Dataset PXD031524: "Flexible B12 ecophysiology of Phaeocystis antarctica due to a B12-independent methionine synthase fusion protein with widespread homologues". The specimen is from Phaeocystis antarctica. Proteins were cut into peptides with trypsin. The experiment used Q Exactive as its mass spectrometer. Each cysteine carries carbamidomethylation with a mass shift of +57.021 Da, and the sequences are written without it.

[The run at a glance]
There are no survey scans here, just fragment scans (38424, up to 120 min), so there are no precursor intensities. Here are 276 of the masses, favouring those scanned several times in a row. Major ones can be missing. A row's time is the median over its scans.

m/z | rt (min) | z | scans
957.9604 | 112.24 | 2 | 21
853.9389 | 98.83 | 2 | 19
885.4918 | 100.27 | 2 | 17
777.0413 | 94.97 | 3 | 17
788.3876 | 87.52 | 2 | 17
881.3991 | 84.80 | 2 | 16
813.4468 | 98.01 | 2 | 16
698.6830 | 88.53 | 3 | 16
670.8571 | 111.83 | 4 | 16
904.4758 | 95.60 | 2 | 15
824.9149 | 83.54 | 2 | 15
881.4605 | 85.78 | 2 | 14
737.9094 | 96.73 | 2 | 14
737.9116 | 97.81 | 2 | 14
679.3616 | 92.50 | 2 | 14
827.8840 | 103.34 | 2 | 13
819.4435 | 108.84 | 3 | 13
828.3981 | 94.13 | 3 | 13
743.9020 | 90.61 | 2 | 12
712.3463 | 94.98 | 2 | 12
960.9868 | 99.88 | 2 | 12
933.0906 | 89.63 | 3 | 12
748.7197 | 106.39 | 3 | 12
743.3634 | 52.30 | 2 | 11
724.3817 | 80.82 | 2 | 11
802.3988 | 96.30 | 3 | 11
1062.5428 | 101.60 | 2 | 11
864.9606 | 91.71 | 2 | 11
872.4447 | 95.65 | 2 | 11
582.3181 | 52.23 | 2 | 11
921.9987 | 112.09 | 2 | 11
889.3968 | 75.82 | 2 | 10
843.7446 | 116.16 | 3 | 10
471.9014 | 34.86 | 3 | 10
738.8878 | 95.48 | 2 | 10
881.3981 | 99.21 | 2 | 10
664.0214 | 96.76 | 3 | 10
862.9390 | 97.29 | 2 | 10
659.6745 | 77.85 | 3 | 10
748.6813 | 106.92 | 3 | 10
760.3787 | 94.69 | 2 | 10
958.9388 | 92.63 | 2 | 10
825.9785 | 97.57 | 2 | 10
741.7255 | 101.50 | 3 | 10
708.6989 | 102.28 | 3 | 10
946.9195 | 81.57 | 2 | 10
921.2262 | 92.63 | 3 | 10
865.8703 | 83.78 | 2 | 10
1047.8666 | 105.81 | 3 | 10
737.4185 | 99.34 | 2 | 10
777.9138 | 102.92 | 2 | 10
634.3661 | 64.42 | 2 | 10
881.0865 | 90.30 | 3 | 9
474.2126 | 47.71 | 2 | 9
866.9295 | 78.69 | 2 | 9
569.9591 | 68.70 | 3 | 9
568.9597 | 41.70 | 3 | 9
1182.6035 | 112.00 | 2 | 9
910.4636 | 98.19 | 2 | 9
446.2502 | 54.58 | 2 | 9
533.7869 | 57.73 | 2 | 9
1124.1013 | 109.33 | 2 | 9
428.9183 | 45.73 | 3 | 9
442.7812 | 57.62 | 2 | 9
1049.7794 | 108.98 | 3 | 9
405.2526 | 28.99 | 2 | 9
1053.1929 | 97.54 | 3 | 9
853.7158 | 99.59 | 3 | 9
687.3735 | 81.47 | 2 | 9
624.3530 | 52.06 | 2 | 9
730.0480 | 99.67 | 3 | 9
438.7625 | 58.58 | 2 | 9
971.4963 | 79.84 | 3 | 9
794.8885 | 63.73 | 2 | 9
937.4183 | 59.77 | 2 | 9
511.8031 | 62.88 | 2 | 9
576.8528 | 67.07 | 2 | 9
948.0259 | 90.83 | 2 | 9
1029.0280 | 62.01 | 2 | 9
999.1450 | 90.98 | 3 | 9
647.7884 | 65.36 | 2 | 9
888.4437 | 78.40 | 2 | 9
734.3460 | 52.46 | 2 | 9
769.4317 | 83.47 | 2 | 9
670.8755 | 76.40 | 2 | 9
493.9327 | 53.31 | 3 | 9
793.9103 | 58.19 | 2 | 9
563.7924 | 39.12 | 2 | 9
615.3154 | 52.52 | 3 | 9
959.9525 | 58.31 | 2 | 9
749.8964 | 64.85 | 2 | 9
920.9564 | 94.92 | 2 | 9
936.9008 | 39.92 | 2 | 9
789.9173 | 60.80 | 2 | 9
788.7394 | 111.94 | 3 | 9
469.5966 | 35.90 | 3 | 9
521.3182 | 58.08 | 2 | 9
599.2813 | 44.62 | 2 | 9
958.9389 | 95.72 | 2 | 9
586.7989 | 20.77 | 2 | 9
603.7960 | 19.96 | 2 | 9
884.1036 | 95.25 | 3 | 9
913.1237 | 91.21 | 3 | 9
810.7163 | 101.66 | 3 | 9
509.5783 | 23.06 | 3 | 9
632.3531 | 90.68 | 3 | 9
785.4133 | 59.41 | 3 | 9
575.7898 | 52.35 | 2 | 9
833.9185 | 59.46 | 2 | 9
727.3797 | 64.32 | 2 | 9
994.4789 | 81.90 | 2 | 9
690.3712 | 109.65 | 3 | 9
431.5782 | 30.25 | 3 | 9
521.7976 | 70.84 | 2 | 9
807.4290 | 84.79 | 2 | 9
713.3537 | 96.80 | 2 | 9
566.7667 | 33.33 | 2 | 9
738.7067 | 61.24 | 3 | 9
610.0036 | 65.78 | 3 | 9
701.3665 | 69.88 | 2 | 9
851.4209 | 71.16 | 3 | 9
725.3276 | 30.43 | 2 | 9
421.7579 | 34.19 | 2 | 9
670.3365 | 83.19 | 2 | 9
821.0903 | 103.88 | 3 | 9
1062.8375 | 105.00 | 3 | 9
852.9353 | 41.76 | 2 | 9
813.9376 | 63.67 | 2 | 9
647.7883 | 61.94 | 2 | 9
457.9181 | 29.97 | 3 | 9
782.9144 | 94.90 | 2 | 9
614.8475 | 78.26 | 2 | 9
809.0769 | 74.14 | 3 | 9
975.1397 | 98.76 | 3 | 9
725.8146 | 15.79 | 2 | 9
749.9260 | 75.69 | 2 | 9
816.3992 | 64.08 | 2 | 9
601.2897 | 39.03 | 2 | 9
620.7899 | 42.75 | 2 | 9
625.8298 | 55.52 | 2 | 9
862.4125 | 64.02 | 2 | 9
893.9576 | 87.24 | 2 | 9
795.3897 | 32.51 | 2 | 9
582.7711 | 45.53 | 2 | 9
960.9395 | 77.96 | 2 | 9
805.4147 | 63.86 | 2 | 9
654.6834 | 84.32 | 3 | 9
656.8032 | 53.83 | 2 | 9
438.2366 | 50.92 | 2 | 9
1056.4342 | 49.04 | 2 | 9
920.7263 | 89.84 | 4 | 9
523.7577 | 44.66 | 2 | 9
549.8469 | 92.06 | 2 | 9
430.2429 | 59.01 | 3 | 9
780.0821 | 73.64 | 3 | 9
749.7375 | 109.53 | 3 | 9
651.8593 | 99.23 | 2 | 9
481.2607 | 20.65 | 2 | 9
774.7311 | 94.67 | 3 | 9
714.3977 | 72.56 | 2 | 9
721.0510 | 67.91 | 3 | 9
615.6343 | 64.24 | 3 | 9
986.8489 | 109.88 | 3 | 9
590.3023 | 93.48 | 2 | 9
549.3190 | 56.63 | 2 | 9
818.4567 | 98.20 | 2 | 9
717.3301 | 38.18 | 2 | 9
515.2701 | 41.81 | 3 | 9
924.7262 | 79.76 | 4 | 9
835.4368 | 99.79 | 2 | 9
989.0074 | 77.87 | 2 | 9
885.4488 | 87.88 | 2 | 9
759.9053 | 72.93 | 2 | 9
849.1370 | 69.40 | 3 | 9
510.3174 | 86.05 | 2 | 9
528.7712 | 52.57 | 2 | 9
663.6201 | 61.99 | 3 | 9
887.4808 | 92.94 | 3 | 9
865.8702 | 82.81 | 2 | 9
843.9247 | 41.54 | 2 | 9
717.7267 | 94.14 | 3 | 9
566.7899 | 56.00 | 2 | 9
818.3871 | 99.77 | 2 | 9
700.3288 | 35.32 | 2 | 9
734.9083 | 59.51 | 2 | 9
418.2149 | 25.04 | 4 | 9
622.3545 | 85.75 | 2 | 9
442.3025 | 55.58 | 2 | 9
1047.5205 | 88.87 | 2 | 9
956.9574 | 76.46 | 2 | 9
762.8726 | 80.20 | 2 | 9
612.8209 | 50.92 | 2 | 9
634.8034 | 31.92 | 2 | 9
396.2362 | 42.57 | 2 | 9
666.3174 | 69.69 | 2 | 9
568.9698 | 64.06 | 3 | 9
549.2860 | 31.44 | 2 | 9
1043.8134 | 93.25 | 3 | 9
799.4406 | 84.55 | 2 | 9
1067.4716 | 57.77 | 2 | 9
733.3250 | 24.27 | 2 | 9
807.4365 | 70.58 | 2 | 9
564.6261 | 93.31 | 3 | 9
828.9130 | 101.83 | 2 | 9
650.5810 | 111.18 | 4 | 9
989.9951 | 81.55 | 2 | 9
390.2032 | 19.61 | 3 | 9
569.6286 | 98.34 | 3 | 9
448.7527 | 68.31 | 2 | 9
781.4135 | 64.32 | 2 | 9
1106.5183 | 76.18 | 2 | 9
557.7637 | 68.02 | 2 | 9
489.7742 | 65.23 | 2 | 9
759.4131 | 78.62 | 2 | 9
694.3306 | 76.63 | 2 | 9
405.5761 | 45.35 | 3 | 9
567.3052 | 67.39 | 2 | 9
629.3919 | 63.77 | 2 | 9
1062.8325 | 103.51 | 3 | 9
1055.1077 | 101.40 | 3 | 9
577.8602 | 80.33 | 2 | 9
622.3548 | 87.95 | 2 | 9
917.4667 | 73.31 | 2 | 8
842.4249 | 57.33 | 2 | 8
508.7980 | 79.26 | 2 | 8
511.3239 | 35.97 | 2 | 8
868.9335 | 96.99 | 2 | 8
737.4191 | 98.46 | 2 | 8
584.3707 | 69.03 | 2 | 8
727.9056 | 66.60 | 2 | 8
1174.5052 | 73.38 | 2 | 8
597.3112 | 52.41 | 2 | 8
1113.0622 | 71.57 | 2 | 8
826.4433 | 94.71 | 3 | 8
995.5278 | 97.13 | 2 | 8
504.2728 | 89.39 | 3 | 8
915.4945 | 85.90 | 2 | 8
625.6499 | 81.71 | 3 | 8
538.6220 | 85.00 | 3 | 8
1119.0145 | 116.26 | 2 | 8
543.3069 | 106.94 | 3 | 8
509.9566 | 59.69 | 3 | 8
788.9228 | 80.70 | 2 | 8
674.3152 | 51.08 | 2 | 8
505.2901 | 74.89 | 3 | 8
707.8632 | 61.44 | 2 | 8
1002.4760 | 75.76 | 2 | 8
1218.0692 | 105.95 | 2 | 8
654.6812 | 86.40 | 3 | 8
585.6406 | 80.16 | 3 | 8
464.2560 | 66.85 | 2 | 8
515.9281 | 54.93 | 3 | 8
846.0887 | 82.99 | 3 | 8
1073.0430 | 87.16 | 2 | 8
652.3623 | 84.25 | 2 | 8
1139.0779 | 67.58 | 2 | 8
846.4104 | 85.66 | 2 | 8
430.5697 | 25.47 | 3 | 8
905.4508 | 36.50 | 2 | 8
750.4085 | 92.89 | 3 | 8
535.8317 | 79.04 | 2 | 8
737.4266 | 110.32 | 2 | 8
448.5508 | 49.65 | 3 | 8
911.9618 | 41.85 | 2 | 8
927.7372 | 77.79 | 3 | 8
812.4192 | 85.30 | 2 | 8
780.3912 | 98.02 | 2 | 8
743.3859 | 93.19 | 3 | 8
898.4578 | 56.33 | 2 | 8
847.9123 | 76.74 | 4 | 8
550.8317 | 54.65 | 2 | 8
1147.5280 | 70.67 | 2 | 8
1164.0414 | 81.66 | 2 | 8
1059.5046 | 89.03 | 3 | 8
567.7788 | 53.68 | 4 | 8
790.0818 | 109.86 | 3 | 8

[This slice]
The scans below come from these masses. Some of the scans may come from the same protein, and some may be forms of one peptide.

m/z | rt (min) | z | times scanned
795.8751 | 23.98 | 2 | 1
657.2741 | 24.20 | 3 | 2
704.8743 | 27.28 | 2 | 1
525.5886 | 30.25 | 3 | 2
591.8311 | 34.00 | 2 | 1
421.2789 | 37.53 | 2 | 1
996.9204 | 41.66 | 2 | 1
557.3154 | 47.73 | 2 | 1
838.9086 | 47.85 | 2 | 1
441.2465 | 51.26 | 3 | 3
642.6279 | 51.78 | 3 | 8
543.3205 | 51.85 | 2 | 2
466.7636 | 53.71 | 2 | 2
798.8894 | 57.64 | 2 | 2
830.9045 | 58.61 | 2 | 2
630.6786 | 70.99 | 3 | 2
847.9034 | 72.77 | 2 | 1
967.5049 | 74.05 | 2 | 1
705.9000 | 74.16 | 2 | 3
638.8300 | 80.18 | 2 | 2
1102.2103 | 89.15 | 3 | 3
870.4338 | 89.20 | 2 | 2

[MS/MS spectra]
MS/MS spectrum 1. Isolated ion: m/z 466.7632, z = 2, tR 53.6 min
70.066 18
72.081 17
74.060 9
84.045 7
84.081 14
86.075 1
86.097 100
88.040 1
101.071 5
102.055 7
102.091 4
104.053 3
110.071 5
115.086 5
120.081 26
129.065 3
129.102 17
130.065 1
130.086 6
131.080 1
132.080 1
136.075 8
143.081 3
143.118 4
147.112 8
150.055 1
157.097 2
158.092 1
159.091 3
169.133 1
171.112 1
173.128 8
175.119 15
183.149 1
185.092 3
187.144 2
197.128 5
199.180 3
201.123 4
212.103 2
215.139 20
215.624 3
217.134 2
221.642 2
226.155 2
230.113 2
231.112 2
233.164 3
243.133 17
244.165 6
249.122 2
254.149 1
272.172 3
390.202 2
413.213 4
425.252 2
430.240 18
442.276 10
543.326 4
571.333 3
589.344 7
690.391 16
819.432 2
Interpreted peaks:
y1 +R: 175.119
y4 +PSA: 430.240
y4^2+: 215.624
y5 +L: 543.326
y6 +F: 690.391
y7 +E: 819.432
b2 +LE: 243.133
b3 +F: 390.202
y1-NH3: 158.092
y4-NH3: 413.213
a2: 215.139
PS-CO internal: 157.097
PS internal: 185.092
immonium P: 70.066
immonium E-H2O: 84.045
immonium L/I: 86.097
immonium E: 102.055
immonium F: 120.081
Best hit: LEFLPSAR
Match probability: 99%
From: carbamoyl-phosphate synthase (ammonia) (PANT1444_LOCUS1859, A0A7S0E0L7)

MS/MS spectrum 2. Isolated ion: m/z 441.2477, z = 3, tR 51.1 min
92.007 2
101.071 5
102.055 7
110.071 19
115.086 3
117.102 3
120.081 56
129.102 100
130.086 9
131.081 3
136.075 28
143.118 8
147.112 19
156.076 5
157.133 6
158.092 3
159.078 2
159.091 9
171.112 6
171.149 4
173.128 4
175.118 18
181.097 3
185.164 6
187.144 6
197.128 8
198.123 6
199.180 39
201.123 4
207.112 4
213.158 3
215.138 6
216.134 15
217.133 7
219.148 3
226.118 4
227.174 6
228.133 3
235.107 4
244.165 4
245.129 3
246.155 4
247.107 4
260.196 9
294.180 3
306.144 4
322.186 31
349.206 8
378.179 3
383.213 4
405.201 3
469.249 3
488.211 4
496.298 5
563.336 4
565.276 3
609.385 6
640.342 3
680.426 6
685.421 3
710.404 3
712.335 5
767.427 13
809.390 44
Interpreted peaks:
y1 +R: 175.118
y2 +F: 322.186
y4 +QD: 565.276
y5 +F: 712.335
y6 +P: 809.390
y6^2+: 405.201
y7^2+ +K: 469.249
b2 +LI: 227.174
y1-NH3: 158.092
a2: 199.180
PFQD internal: 488.211
immonium Q: 101.071
immonium F: 120.081
Best hit: LIASKPFQDFR
Match probability: 99%
From: 1-deoxy-D-xylulose-5-phosphate synthase (PANT1444_LOCUS1843, A0A7S0HD10)

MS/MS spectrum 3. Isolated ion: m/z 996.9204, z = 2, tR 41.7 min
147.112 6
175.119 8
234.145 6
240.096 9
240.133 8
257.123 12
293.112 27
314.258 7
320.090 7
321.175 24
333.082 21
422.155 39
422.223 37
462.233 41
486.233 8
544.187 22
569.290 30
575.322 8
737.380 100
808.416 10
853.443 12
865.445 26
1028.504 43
Interpreted peaks:
y1 +K: 147.112
y2 +S: 234.145
y3 +S: 321.175
y4 +T: 422.223
y5 +F: 569.290
y7 +PA: 737.380
y8 +A: 808.416
y9 +G: 865.445
y10 +Y: 1028.504
b3 +GCD: 333.082
APA internal: 240.133
DM(+15.99)G internal: 320.090
Best hit: GCDM(+15.99)GASNGVYGAPAFTSSK
Match probability: 99%
From: Pyruvate dehydrogenase E1 component subunit alpha (PANT1444_LOCUS20890, A0A7S0NG95)

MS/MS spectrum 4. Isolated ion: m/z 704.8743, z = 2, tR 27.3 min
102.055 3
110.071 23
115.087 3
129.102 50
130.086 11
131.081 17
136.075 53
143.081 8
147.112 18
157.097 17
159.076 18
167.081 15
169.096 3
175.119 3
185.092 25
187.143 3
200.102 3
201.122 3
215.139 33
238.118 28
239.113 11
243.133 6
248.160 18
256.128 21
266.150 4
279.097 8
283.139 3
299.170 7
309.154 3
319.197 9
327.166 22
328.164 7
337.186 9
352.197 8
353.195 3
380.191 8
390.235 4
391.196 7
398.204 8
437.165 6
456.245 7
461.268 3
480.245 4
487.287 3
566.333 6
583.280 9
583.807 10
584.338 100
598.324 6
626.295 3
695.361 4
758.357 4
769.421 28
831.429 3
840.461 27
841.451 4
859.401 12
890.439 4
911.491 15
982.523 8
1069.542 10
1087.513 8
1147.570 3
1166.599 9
Interpreted peaks:
y1 +K: 147.112
y2 +T: 248.160
y3 +A: 319.197
y4 +A: 390.235
y5 +P: 487.287
y6 +P: 584.338
y8 +GQ: 769.421
y9 +A: 840.461
y10 +A: 911.491
y10^2+: 456.245
y11 +A: 982.523
y13 +PS: 1166.599
y13^2+: 583.807
b2 +EL: 243.133
y1-H2O: 129.102
y1-NH3: 130.086
y6-H2O: 566.333
y7-NH3: 695.361
b5-H2O: 480.245
a1: 102.055
a2: 215.139
AA-CO internal: 115.087
SA-CO internal: 131.081
AA internal: 143.081
PS-CO internal: 157.097
SA internal: 159.076
PS-H2O internal: 167.081
PA internal: 169.096
PS internal: 185.092
AAG internal: 200.102
PSA-H2O internal: 238.118
PSA internal: 256.128
PPA internal: 266.150
GQP internal: 283.139
PSAA internal: 327.166
PPAA internal: 337.186
GQPP internal: 380.191
PSAAA internal: 398.204
Best hit: ELPSAAAGQPPAATK
Match probability: 99%
From: tyrosine--tRNA ligase (PANT1444_LOCUS7241, A0A7S0EEZ0)

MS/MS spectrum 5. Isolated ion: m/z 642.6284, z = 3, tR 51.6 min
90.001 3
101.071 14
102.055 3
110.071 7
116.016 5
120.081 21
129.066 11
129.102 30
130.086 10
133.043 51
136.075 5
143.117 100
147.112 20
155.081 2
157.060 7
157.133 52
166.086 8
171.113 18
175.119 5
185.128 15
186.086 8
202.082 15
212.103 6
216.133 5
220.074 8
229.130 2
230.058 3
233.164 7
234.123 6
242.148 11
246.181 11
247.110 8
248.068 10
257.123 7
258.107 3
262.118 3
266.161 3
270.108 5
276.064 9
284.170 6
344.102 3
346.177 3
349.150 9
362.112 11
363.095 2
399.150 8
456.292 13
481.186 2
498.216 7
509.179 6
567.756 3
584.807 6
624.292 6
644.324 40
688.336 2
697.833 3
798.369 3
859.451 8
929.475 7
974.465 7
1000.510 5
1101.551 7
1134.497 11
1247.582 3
Interpreted peaks: no ion series assigned
Best hit: no confident match

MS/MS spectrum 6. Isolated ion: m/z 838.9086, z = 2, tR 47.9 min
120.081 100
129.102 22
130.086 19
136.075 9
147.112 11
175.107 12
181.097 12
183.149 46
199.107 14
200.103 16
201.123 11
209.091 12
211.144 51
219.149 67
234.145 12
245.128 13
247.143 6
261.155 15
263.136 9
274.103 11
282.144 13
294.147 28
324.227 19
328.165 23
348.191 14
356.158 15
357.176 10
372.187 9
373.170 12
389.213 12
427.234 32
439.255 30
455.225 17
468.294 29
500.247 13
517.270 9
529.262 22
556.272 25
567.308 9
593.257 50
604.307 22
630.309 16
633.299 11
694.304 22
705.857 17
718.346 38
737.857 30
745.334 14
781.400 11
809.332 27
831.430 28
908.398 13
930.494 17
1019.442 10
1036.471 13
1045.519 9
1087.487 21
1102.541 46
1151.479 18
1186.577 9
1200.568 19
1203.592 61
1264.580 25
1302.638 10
Interpreted peaks:
y1 +K: 147.112
y2 +M(+15.99): 294.147
y5 +PSD: 593.257
y6 +T: 694.304
y7 +D: 809.332
y8 +V: 908.398
y10 +DQ: 1151.479
y11 +L: 1264.580
y13^2+ +PL: 737.857
y1-H2O: 129.102
y1-NH3: 130.086
y5-CH4SO: 529.262
y6-CH4SO: 630.309
y7-CH4SO: 745.334
y9-NH3: 1019.442
y10-CH4SO: 1087.487
y11-CH4SO: 1200.568
y13-CH4SO^2+: 705.857
b3-H2O: 282.144
a2: 175.107
PLL internal: 324.227
LDQ internal: 357.176
PLLD internal: 439.255
PLLDQ internal: 567.308
Best hit: TTPLLDQVDTPSDM(+15.99)K
Match probability: 99%
From: 1-deoxy-D-xylulose-5-phosphate synthase (PANT1444_LOCUS1843, A0A7S0HD10)

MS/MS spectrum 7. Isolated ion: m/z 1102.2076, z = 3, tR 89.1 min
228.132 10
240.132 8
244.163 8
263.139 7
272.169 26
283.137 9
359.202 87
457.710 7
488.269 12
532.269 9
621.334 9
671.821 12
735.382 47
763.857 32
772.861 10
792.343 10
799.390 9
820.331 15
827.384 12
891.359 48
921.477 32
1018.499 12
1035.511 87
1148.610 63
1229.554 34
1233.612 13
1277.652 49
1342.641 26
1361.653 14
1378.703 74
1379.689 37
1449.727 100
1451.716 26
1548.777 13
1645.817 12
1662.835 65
Interpreted peaks:
y2 +PR: 272.169
y3 +S: 359.202
y5 +YV: 621.334
y6 +N: 735.382
y8 +SV: 921.477
y9 +N: 1035.511
y10 +I: 1148.610
y11 +E: 1277.652
y12 +T: 1378.703
y13 +A: 1449.727
y14 +V: 1548.777
y16 +GG: 1662.835
b7: 820.331
b8 +A: 891.359
b12: 1229.554
b13 +L: 1342.641
b13^2+: 671.821
y9-NH3: 1018.499
y12-NH3: 1361.653
y16-NH3: 1645.817
b15-NH3^2+: 763.857
LN internal: 228.132
YV internal: 263.139
Best hit: AAEYM(+15.99)THAPLGALNSVGGVATEINSVNYVSPR
Match probability: 99%
From: Photosystem II CP43 reaction center protein (psbC, G9FIC1)

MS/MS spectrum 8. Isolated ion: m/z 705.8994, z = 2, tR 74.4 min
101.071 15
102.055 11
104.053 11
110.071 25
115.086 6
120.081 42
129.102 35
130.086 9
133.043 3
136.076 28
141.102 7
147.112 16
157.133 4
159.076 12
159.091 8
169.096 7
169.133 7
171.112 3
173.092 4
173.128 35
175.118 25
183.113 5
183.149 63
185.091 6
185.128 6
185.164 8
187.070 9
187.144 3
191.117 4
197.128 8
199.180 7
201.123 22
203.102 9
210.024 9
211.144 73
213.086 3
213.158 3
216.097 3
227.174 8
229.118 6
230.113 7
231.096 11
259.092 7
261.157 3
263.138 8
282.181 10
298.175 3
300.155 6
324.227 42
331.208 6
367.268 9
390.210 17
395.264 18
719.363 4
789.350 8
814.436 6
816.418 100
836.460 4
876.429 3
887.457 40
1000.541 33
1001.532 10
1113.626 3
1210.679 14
Interpreted peaks:
y1 +R: 175.118
y3 +SQ: 390.210
y6 +LTD: 719.363
y7 +P: 816.418
y8 +A: 887.457
y9 +L: 1000.541
y10 +L: 1113.626
y11 +P: 1210.679
b2 +TV: 201.123
b3 +P: 298.175
b2-H2O: 183.113
a2: 173.128
LAP internal: 282.181
PLL internal: 324.227
PLLA internal: 395.264
immonium Q: 101.071
Best hit: TVPLLAPLTDSQR
Match probability: 99%
From: Cyclic nucleotide-binding domain-containing protein (PANT1444_LOCUS20189, A0A7S0I3P2)

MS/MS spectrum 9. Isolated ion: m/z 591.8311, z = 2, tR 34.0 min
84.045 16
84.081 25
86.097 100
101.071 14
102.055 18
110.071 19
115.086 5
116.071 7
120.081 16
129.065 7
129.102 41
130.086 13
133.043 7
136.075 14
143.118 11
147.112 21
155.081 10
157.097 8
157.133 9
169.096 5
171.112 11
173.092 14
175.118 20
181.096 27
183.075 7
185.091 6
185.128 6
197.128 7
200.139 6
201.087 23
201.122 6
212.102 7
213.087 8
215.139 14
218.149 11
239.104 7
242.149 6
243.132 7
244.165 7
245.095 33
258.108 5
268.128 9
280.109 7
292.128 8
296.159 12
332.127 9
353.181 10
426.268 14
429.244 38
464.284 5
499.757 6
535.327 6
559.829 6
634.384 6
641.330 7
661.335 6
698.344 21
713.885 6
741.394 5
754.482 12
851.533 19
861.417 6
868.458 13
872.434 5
Interpreted peaks:
y1 +K: 147.112
y2 +A: 218.149
y8: 754.482
y9 +P: 851.533
y9^2+: 426.268
b2 +M(+15.99)P: 245.095
b3 +S: 332.127
y1-H2O: 129.102
y1-NH3: 130.086
y2-H2O: 200.139
y2-NH3: 201.122
b2-CH4SO: 181.096
b3-CH4SO: 268.128
p-CH4SO^2+: 559.829
immonium K-NH3: 84.081
Best hit: M(+15.99)PSPPVAVAVAK
Match probability: 90%
From: Uncharacterized protein (PANT1444_LOCUS8403, A0A7S0EI42)

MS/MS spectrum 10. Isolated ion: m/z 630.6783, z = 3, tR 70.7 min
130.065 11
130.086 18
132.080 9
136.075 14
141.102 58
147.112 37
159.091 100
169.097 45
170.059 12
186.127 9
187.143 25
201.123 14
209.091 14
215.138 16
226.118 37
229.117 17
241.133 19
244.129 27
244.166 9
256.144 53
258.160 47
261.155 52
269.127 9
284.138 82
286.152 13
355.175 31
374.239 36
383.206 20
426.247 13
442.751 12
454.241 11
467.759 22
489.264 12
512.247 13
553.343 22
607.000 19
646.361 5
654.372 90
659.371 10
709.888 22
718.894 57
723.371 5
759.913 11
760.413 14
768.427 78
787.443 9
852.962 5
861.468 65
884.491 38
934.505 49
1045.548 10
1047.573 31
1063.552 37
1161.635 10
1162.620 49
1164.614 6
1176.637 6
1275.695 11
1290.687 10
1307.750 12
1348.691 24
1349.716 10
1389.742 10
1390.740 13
Interpreted peaks: no ion series assigned
Best hit: unknown

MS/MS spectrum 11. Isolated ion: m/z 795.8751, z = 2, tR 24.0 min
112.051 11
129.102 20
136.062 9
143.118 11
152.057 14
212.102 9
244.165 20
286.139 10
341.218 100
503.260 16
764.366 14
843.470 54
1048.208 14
Interpreted peaks:
y2 +PK: 244.165
y3 +P: 341.218
y7: 843.470
b3 +AVD: 286.139
y1-H2O: 129.102
a2: 143.118
PN internal: 212.102
PNYK internal: 503.260
Best hit: AVDEM(+15.99)ADPNYKPPK
Match probability: 90%
From: Cyclic nucleotide-binding domain-containing protein (PANT1444_LOCUS20189, A0A7S0I3P2)

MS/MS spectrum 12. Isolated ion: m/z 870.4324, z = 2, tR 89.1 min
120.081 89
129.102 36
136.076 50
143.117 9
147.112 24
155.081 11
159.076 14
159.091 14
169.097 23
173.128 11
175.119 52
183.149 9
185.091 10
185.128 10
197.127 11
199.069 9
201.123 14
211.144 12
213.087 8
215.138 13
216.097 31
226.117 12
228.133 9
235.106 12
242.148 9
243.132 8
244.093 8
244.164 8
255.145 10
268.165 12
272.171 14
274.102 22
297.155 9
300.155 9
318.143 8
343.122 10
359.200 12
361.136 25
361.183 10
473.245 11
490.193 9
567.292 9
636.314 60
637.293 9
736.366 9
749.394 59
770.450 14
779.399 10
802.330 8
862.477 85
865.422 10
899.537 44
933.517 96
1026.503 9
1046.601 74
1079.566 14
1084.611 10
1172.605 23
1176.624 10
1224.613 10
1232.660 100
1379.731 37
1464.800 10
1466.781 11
Interpreted peaks:
y1 +R: 175.119
y2 +P: 272.171
y3 +S: 359.200
y4 +N: 473.245
y5 +Y: 636.314
y6 +L: 749.394
y7 +L: 862.477
y8 +A: 933.517
y9 +L: 1046.601
y11 +GE: 1232.660
y12 +F: 1379.731
y13 +S: 1466.781
b2 +TG: 159.076
b3 +D: 274.102
b4 +S: 361.136
y2-NH3: 255.145
b4-H2O: 343.122
b5-H2O: 490.193
SP internal: 185.091
LA internal: 185.128
EL-CO internal: 215.138
SF internal: 235.106
EL internal: 243.132
GEL internal: 300.155
immonium F: 120.081
immonium Y: 136.076
Best hit: TGDSFGELALLYNSPR
Match probability: 99%
From: Cyclic nucleotide-binding domain-containing protein (PANT1444_LOCUS20189, A0A7S0I3P2)

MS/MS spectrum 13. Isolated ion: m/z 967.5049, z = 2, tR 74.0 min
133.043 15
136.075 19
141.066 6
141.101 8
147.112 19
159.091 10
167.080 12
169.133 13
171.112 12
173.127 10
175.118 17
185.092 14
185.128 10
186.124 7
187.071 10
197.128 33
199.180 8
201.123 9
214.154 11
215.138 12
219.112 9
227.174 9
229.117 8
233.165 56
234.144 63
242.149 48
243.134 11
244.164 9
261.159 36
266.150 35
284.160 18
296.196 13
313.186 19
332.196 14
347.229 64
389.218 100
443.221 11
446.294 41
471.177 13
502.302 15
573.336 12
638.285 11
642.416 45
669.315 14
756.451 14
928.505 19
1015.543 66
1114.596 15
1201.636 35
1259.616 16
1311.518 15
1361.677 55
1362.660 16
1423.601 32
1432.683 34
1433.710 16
Interpreted peaks:
y1 +K: 147.112
y2 +S: 234.144
y3 +I: 347.229
y4 +V: 446.294
y6 +PV: 642.416
y7 +N: 756.451
y9 +GD: 928.505
y10 +S: 1015.543
y11 +V: 1114.596
y12 +S: 1201.636
y13 +C: 1361.677
y14 +A: 1432.683
b2 +FL: 261.159
b3 +Q: 389.218
b4 +L: 502.302
b5 +A: 573.336
a2: 233.165
PV-CO internal: 169.133
IS-CO internal: 173.127
LA internal: 185.128
PV internal: 197.128
IS internal: 201.123
LQ-CO internal: 214.154
LQ internal: 242.149
PVV internal: 296.196
QLA internal: 313.186
immonium C(cam): 133.043
Best hit: FLQLACSVSGDNPVVISK
Match probability: 99%
From: carbamoyl-phosphate synthase (ammonia) (PANT1444_LOCUS1859, A0A7S0E0L7)

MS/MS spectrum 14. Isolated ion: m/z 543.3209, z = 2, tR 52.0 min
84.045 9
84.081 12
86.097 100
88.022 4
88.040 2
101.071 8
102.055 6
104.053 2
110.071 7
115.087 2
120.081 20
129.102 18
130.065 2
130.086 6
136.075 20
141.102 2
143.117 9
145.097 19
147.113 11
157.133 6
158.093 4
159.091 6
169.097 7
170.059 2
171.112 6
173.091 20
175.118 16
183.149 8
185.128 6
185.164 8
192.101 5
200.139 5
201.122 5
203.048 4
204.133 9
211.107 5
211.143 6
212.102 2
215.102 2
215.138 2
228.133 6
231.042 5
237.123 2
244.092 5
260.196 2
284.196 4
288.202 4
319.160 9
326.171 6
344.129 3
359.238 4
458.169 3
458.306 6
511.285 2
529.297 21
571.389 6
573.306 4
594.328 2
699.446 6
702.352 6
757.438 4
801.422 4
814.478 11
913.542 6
Interpreted peaks:
y1 +R: 175.118
y3 +LA: 359.238
y4 +V: 458.306
y5 +L: 571.389
y6 +Q: 699.446
y7 +D: 814.478
y8 +V: 913.542
b2 +TA: 173.091
y1-NH3: 158.093
a2: 145.097
VLA internal: 284.196
immonium Q-NH3: 84.045
immonium L/I: 86.097
immonium D: 88.040
immonium Q: 101.071
Best hit: TAVDQLVLAR
Match probability: 99%
From: Uncharacterized protein (PANT1444_LOCUS13230, A0A7S0EV94)

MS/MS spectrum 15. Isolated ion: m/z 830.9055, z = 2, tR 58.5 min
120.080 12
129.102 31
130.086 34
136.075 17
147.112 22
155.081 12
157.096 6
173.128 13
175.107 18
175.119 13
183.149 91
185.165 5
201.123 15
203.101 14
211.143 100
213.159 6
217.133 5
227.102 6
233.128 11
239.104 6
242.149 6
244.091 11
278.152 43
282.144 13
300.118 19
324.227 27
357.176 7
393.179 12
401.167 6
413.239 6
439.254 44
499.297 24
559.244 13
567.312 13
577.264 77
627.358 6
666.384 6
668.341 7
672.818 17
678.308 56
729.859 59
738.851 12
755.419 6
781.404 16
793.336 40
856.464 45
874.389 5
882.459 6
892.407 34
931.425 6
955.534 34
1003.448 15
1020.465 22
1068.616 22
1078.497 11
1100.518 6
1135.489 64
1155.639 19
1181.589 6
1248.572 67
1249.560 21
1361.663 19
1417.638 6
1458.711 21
Relative to scan 6, the neutral mass is about 16.01 Da lighter. The peaks in common include scan 6's y1. Shifted by that mass: that scan's y5 to 577.264, y6 to 678.308, y7 to 793.336, y8 to 892.407, y10 to 1135.489.
Interpreted peaks:
y1 +K: 147.112
y2 +M: 278.152
y3 +D: 393.179
y5 +PS: 577.264
y6 +T: 678.308
y7 +D: 793.336
y8 +V: 892.407
y9 +Q: 1020.465
y10 +D: 1135.489
y11 +L: 1248.572
y12 +L: 1361.663
y13 +P: 1458.711
y13^2+: 729.859
b2 +TT: 203.101
b4 +PL: 413.239
y1-H2O: 129.102
y1-NH3: 130.086
y8-H2O: 874.389
y12-NH3^2+: 672.818
b3-H2O: 282.144
a2: 175.107
PL-CO internal: 183.149
PL internal: 211.143
DQ internal: 244.091
PSD internal: 300.118
PLL internal: 324.227
LDQ internal: 357.176
DTPS internal: 401.167
PLLD internal: 439.254
PLLDQ internal: 567.312
PLLDQV internal: 666.384
Best hit: TTPLLDQVDTPSDMK
Match probability: 99%
From: 1-deoxy-D-xylulose-5-phosphate synthase (PANT1444_LOCUS1843, A0A7S0HD10)

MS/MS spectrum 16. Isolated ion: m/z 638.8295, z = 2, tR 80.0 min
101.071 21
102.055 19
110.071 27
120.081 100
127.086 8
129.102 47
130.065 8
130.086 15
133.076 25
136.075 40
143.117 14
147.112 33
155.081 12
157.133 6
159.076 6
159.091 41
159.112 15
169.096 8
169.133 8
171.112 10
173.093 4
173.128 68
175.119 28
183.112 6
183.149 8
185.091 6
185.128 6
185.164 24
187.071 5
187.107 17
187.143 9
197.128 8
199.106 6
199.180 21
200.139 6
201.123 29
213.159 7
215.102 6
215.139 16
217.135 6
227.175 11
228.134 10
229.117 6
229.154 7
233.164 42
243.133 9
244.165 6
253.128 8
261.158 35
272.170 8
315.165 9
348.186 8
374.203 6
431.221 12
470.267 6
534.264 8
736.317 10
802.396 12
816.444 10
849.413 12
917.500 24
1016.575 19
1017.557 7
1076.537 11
Interpreted peaks:
y1 +K: 147.112
y2 +N: 261.158
y3 +S: 348.186
y4 +W: 534.264
y6 +SD: 736.317
y7 +L: 849.413
y10 +GGI: 1076.537
b2 +SL: 201.123
b4 +GG: 315.165
y1-H2O: 129.102
y1-NH3: 130.086
b2-H2O: 183.112
a2: 173.128
LGG internal: 228.134
immonium W: 159.091
Best hit: SLGGILSDWSNK
Match probability: 99%
From: Nitrate/nitrite transporter (PANT1444_LOCUS3289, A0A7S0E3J4)

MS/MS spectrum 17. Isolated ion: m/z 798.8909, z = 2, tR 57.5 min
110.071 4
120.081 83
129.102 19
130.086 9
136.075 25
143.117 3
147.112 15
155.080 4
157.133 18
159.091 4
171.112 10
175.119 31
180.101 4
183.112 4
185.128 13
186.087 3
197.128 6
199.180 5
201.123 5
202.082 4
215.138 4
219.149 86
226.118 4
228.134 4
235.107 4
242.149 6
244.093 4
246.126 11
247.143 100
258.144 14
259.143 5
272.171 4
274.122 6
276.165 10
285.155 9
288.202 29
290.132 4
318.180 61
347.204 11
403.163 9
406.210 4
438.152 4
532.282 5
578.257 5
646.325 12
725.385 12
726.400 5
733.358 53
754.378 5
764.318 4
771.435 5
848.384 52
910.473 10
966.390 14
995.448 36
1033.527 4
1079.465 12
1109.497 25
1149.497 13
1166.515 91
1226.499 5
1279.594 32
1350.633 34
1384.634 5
Interpreted peaks:
y1 +R: 175.119
y2 +T: 276.165
y3 +A: 347.204
y5 +NA: 532.282
y6 +N: 646.325
y7 +S: 733.358
y8 +D: 848.384
y9 +F: 995.448
y10 +N: 1109.497
y11 +G: 1166.515
y12 +L: 1279.594
y13 +A: 1350.633
b2 +FV: 247.143
b3 +A: 318.180
y2-NH3: 259.143
y11-NH3: 1149.497
a2: 219.149
VA-CO internal: 143.117
AL-CO internal: 157.133
VA internal: 171.112
AL internal: 185.128
NA internal: 186.087
SN internal: 202.082
ALG internal: 242.149
LGN internal: 285.155
immonium F: 120.081
Best hit: FVALGNFDSNNAATR
Match probability: 99%
From: Uncharacterized protein (PANT1444_LOCUS13230, A0A7S0EV94)

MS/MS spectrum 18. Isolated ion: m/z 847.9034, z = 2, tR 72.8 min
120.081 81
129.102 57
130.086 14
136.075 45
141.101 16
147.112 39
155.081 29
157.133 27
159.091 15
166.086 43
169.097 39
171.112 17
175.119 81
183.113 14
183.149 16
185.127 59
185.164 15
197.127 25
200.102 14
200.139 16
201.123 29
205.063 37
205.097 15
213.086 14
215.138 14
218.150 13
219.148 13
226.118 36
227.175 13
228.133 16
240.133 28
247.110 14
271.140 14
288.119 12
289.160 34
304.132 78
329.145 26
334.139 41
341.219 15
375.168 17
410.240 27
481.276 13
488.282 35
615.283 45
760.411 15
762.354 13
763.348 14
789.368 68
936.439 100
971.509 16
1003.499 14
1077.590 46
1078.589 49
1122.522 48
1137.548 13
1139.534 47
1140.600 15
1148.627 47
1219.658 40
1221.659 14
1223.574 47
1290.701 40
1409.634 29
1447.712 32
Interpreted peaks:
y1 +R: 175.119
y4 +AIE: 488.282
y7 +GED: 789.368
y8 +F: 936.439
y9 +W: 1122.522
y10 +T: 1223.574
y12 +GE: 1409.634
b2 +IA: 185.127
a2: 157.133
TGE internal: 288.119
FGE internal: 334.139
immonium F: 120.081
immonium W: 159.091
Best hit: IATGETWFGEDAIER
Match probability: 99%
From: Peptidase S49 domain-containing protein (PANT1444_LOCUS17444, A0A7S0HWJ2)

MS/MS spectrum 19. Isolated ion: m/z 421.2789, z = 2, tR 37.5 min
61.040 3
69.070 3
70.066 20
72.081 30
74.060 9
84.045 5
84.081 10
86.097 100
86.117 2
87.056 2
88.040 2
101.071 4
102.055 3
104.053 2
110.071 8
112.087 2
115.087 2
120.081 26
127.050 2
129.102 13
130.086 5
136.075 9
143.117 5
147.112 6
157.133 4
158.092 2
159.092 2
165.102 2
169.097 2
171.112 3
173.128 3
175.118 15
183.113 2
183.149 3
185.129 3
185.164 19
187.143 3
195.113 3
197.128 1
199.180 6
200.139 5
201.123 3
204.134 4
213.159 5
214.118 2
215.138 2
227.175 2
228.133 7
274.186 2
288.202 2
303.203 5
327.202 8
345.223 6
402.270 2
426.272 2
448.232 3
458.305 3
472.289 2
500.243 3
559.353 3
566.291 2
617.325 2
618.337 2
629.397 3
Interpreted peaks:
y1 +K: 147.112
y2 +G: 204.134
y3 +V: 303.203
y4 +V: 402.270
y6 +NI: 629.397
b2 +IV: 213.159
b3 +N: 327.202
y1-H2O: 129.102
y1-NH3: 130.086
a2: 185.164
NI-CO internal: 200.139
VN internal: 214.118
NI internal: 228.133
VNIV internal: 426.272
immonium V: 72.081
immonium K-NH3: 84.081
immonium L/I: 86.097
immonium N: 87.056
Best hit: IVNIVVGK
Match probability: 99%
From: leucine--tRNA ligase (PANT1444_LOCUS3887, A0A7S0HCV3)

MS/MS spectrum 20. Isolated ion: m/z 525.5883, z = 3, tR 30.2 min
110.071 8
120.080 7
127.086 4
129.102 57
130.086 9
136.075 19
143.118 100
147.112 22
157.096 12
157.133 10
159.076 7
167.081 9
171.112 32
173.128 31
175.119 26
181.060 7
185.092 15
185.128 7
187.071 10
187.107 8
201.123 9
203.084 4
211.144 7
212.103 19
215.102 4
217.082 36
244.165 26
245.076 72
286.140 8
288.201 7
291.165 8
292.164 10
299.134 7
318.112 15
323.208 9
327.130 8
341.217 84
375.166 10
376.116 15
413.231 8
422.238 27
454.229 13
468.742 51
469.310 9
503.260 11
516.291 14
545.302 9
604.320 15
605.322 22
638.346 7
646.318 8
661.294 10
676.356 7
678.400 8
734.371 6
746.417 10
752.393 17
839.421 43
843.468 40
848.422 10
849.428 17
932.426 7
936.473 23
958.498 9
Against scan 11, this peptide measures about 15.99 Da lighter. Shared peaks include that scan's b3, y2, y3 and y7.
Interpreted peaks:
y1 +K: 147.112
y2 +P: 244.165
y3 +P: 341.217
y4 +K: 469.310
y6 +NY: 746.417
y7 +P: 843.468
y7^2+: 422.238
y8 +D: 958.498
b2 +AV: 171.112
b3 +D: 286.140
y1-H2O: 129.102
y1-NH3: 130.086
y3-H2O: 323.208
a2: 143.118
MAD internal: 318.112
DPN internal: 327.130
PNY internal: 375.166
DEM internal: 376.116
PNYK internal: 503.260
immonium Y: 136.075
Best hit: AVDEMADPNYKPPK
Match probability: 99%
From: Cyclic nucleotide-binding domain-containing protein (PANT1444_LOCUS20189, A0A7S0I3P2)

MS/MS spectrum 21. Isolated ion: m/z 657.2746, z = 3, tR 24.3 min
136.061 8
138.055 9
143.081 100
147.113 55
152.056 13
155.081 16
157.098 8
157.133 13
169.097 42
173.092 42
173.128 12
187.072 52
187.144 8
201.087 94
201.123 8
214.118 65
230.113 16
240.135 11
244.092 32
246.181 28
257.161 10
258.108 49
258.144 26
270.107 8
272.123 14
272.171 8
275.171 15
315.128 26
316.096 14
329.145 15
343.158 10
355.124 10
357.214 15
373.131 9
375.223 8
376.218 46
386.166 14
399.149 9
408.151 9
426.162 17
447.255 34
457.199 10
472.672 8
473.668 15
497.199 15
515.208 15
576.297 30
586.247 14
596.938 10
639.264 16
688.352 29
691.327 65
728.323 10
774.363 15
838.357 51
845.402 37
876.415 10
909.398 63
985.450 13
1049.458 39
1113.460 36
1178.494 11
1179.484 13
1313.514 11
Interpreted peaks:
y1 +K: 147.113
y2 +Q: 275.171
y3 +T: 376.218
y4 +A: 447.255
y5 +E: 576.297
y6 +D: 691.327
y7 +M(+15.99): 838.357
y8 +A: 909.398
y10 +GM(+15.99): 1113.460
y12 +AE: 1313.514
b2 +AA: 143.081
b3 +A: 214.118
b4 +E: 343.158
b6 +GG: 457.199
b7 +E: 586.247
b9 +AA: 728.323
y2-H2O: 257.161
y2-NH3: 258.144
y7-CH4SO: 774.363
y8-CH4SO: 845.402
y10-CH4SO: 1049.458
y11-CH4SO: 1178.494
b8-H2O: 639.264
AT-H2O internal: 155.081
AT internal: 173.092
EG internal: 187.072
AE internal: 201.087
TQ internal: 230.113
EGG internal: 244.092
AEG internal: 258.108
AAE internal: 272.123
AEGG internal: 315.128
AAEG internal: 329.145
Best hit: AAAEGGEAAEGM(+15.99)AM(+15.99)DEATQK
Match probability: 99%
From: leucine--tRNA ligase (PANT1444_LOCUS3887, A0A7S0HCV3)

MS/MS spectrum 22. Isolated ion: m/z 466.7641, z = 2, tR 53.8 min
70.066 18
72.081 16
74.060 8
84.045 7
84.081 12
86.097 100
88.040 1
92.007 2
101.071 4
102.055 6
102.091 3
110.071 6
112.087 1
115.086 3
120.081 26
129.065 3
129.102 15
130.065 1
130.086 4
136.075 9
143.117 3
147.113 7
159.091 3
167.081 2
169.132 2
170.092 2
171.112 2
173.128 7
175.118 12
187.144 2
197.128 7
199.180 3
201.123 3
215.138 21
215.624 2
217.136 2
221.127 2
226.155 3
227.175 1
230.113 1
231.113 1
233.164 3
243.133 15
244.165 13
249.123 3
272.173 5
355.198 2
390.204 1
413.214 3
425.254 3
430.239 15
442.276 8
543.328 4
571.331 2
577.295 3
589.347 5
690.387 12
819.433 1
Same precursor as scan 1 and at about the same time. Recurring here: scan 1's b2, b3, y1, y4, y4^2+, y5, y6 and y7.
Interpreted peaks:
y1 +R: 175.118
y4 +PSA: 430.239
y4^2+: 215.624
y5 +L: 543.328
y6 +F: 690.387
y7 +E: 819.433
b2 +LE: 243.133
b3 +F: 390.204
y4-NH3: 413.214
a2: 215.138
immonium P: 70.066
immonium E-H2O: 84.045
immonium L/I: 86.097
immonium E: 102.055
immonium R-NH3: 112.087
immonium F: 120.081
Best hit: LEFLPSAR
Match probability: 99%
From: carbamoyl-phosphate synthase (ammonia) (PANT1444_LOCUS1859, A0A7S0E0L7)

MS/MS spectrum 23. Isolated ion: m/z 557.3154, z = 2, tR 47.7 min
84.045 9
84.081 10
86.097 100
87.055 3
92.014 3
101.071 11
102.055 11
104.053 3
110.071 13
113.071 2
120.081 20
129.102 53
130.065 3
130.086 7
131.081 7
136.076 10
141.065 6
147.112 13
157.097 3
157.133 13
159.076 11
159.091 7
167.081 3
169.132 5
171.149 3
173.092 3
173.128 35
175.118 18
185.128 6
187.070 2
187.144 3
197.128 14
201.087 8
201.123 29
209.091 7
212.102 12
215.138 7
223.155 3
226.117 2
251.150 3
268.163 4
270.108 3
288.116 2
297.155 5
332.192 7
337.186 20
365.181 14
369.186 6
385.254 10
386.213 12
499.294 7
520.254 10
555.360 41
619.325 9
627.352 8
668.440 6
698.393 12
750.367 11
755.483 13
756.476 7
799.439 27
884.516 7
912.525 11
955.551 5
Interpreted peaks:
y1 +R: 175.118
y5: 555.360
y6 +L: 668.440
y8 +ES: 884.516
y9 +A: 955.551
b2 +AS: 159.076
b2-H2O: 141.065
b3-H2O: 212.102
a2: 131.081
PVA internal: 268.163
SAE-H2O internal: 270.108
SAE internal: 288.116
immonium E-H2O: 84.045
immonium L/I: 86.097
immonium E: 102.055
Best hit: ASAESLPVALR
Match probability: 99%
From: Uncharacterized protein (PANT1444_LOCUS13230, A0A7S0EV94)

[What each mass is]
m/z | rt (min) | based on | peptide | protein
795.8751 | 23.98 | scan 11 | AVDEM(+15.99)ADPNYKPPK | Cyclic nucleotide-binding domain-containing protein (A0A7S0I3P2)
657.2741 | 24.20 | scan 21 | AAAEGGEAAEGM(+15.99)AM(+15.99)DEATQK | leucine--tRNA ligase (A0A7S0HCV3)
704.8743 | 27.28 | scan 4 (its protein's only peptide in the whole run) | ELPSAAAGQPPAATK | tyrosine--tRNA ligase (A0A7S0EEZ0) (rests on one peptide)
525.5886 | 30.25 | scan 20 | AVDEMADPNYKPPK | Cyclic nucleotide-binding domain-containing protein (A0A7S0I3P2)
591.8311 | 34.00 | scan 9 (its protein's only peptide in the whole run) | M(+15.99)PSPPVAVAVAK | Uncharacterized protein (A0A7S0EI42) (rests on one peptide)
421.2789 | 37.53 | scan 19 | IVNIVVGK | leucine--tRNA ligase (A0A7S0HCV3)
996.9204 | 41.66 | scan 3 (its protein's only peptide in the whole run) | GCDM(+15.99)GASNGVYGAPAFTSSK | Pyruvate dehydrogenase E1 component subunit alpha (A0A7S0NG95) (rests on one peptide)
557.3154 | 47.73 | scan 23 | ASAESLPVALR | Uncharacterized protein (A0A7S0EV94)
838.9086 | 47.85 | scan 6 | TTPLLDQVDTPSDM(+15.99)K | 1-deoxy-D-xylulose-5-phosphate synthase (A0A7S0HD10)
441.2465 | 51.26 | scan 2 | LIASKPFQDFR | 1-deoxy-D-xylulose-5-phosphate synthase (A0A7S0HD10)
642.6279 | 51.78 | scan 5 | unassigned | -
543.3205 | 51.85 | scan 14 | TAVDQLVLAR | Uncharacterized protein (A0A7S0EV94)
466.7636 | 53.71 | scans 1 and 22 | LEFLPSAR | carbamoyl-phosphate synthase (ammonia) (A0A7S0E0L7)
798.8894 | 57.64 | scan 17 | FVALGNFDSNNAATR | Uncharacterized protein (A0A7S0EV94)
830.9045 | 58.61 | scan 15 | TTPLLDQVDTPSDMK | 1-deoxy-D-xylulose-5-phosphate synthase (A0A7S0HD10)
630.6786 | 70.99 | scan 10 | unassigned | -
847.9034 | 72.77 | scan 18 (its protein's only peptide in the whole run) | IATGETWFGEDAIER | Peptidase S49 domain-containing protein (A0A7S0HWJ2) (rests on one peptide)
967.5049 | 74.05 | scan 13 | FLQLACSVSGDNPVVISK | carbamoyl-phosphate synthase (ammonia) (A0A7S0E0L7)
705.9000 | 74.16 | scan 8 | TVPLLAPLTDSQR | Cyclic nucleotide-binding domain-containing protein (A0A7S0I3P2)
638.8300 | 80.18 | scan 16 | SLGGILSDWSNK | Nitrate/nitrite transporter (A0A7S0E3J4)
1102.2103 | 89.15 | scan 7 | AAEYM(+15.99)THAPLGALNSVGGVATEINSVNYVSPR | psbC
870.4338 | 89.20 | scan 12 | TGDSFGELALLYNSPR | Cyclic nucleotide-binding domain-containing protein (A0A7S0I3P2)

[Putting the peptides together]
- Scans 1, 13 and 22: 2 peptides of carbamoyl-phosphate synthase (ammonia) (PANT1444_LOCUS1859, A0A7S0E0L7). These scans cover residues 265-282 and 485-492 of its 606 residues.
- Scans 2, 6 and 15: 2 peptides of 1-deoxy-D-xylulose-5-phosphate synthase (PANT1444_LOCUS1843, A0A7S0HD10). These scans cover residues 50-64 and 254-264 of its 727 residues.
- Scans 8, 11, 12 and 20: 3 peptides of Cyclic nucleotide-binding domain-containing protein (PANT1444_LOCUS20189, A0A7S0I3P2). These scans cover residues 16-29, 111-126 and 167-179 of its 193 residues.
- Scans 14, 17 and 23: 3 peptides of Uncharacterized protein (PANT1444_LOCUS13230, A0A7S0EV94). These scans cover residues 103-117, 125-135 and 183-192 of its 236 residues.
- Scans 19 and 21: 2 peptides of leucine--tRNA ligase (PANT1444_LOCUS3887, A0A7S0HCV3). These scans cover residues 147-166 and 312-319 of its 319 residues.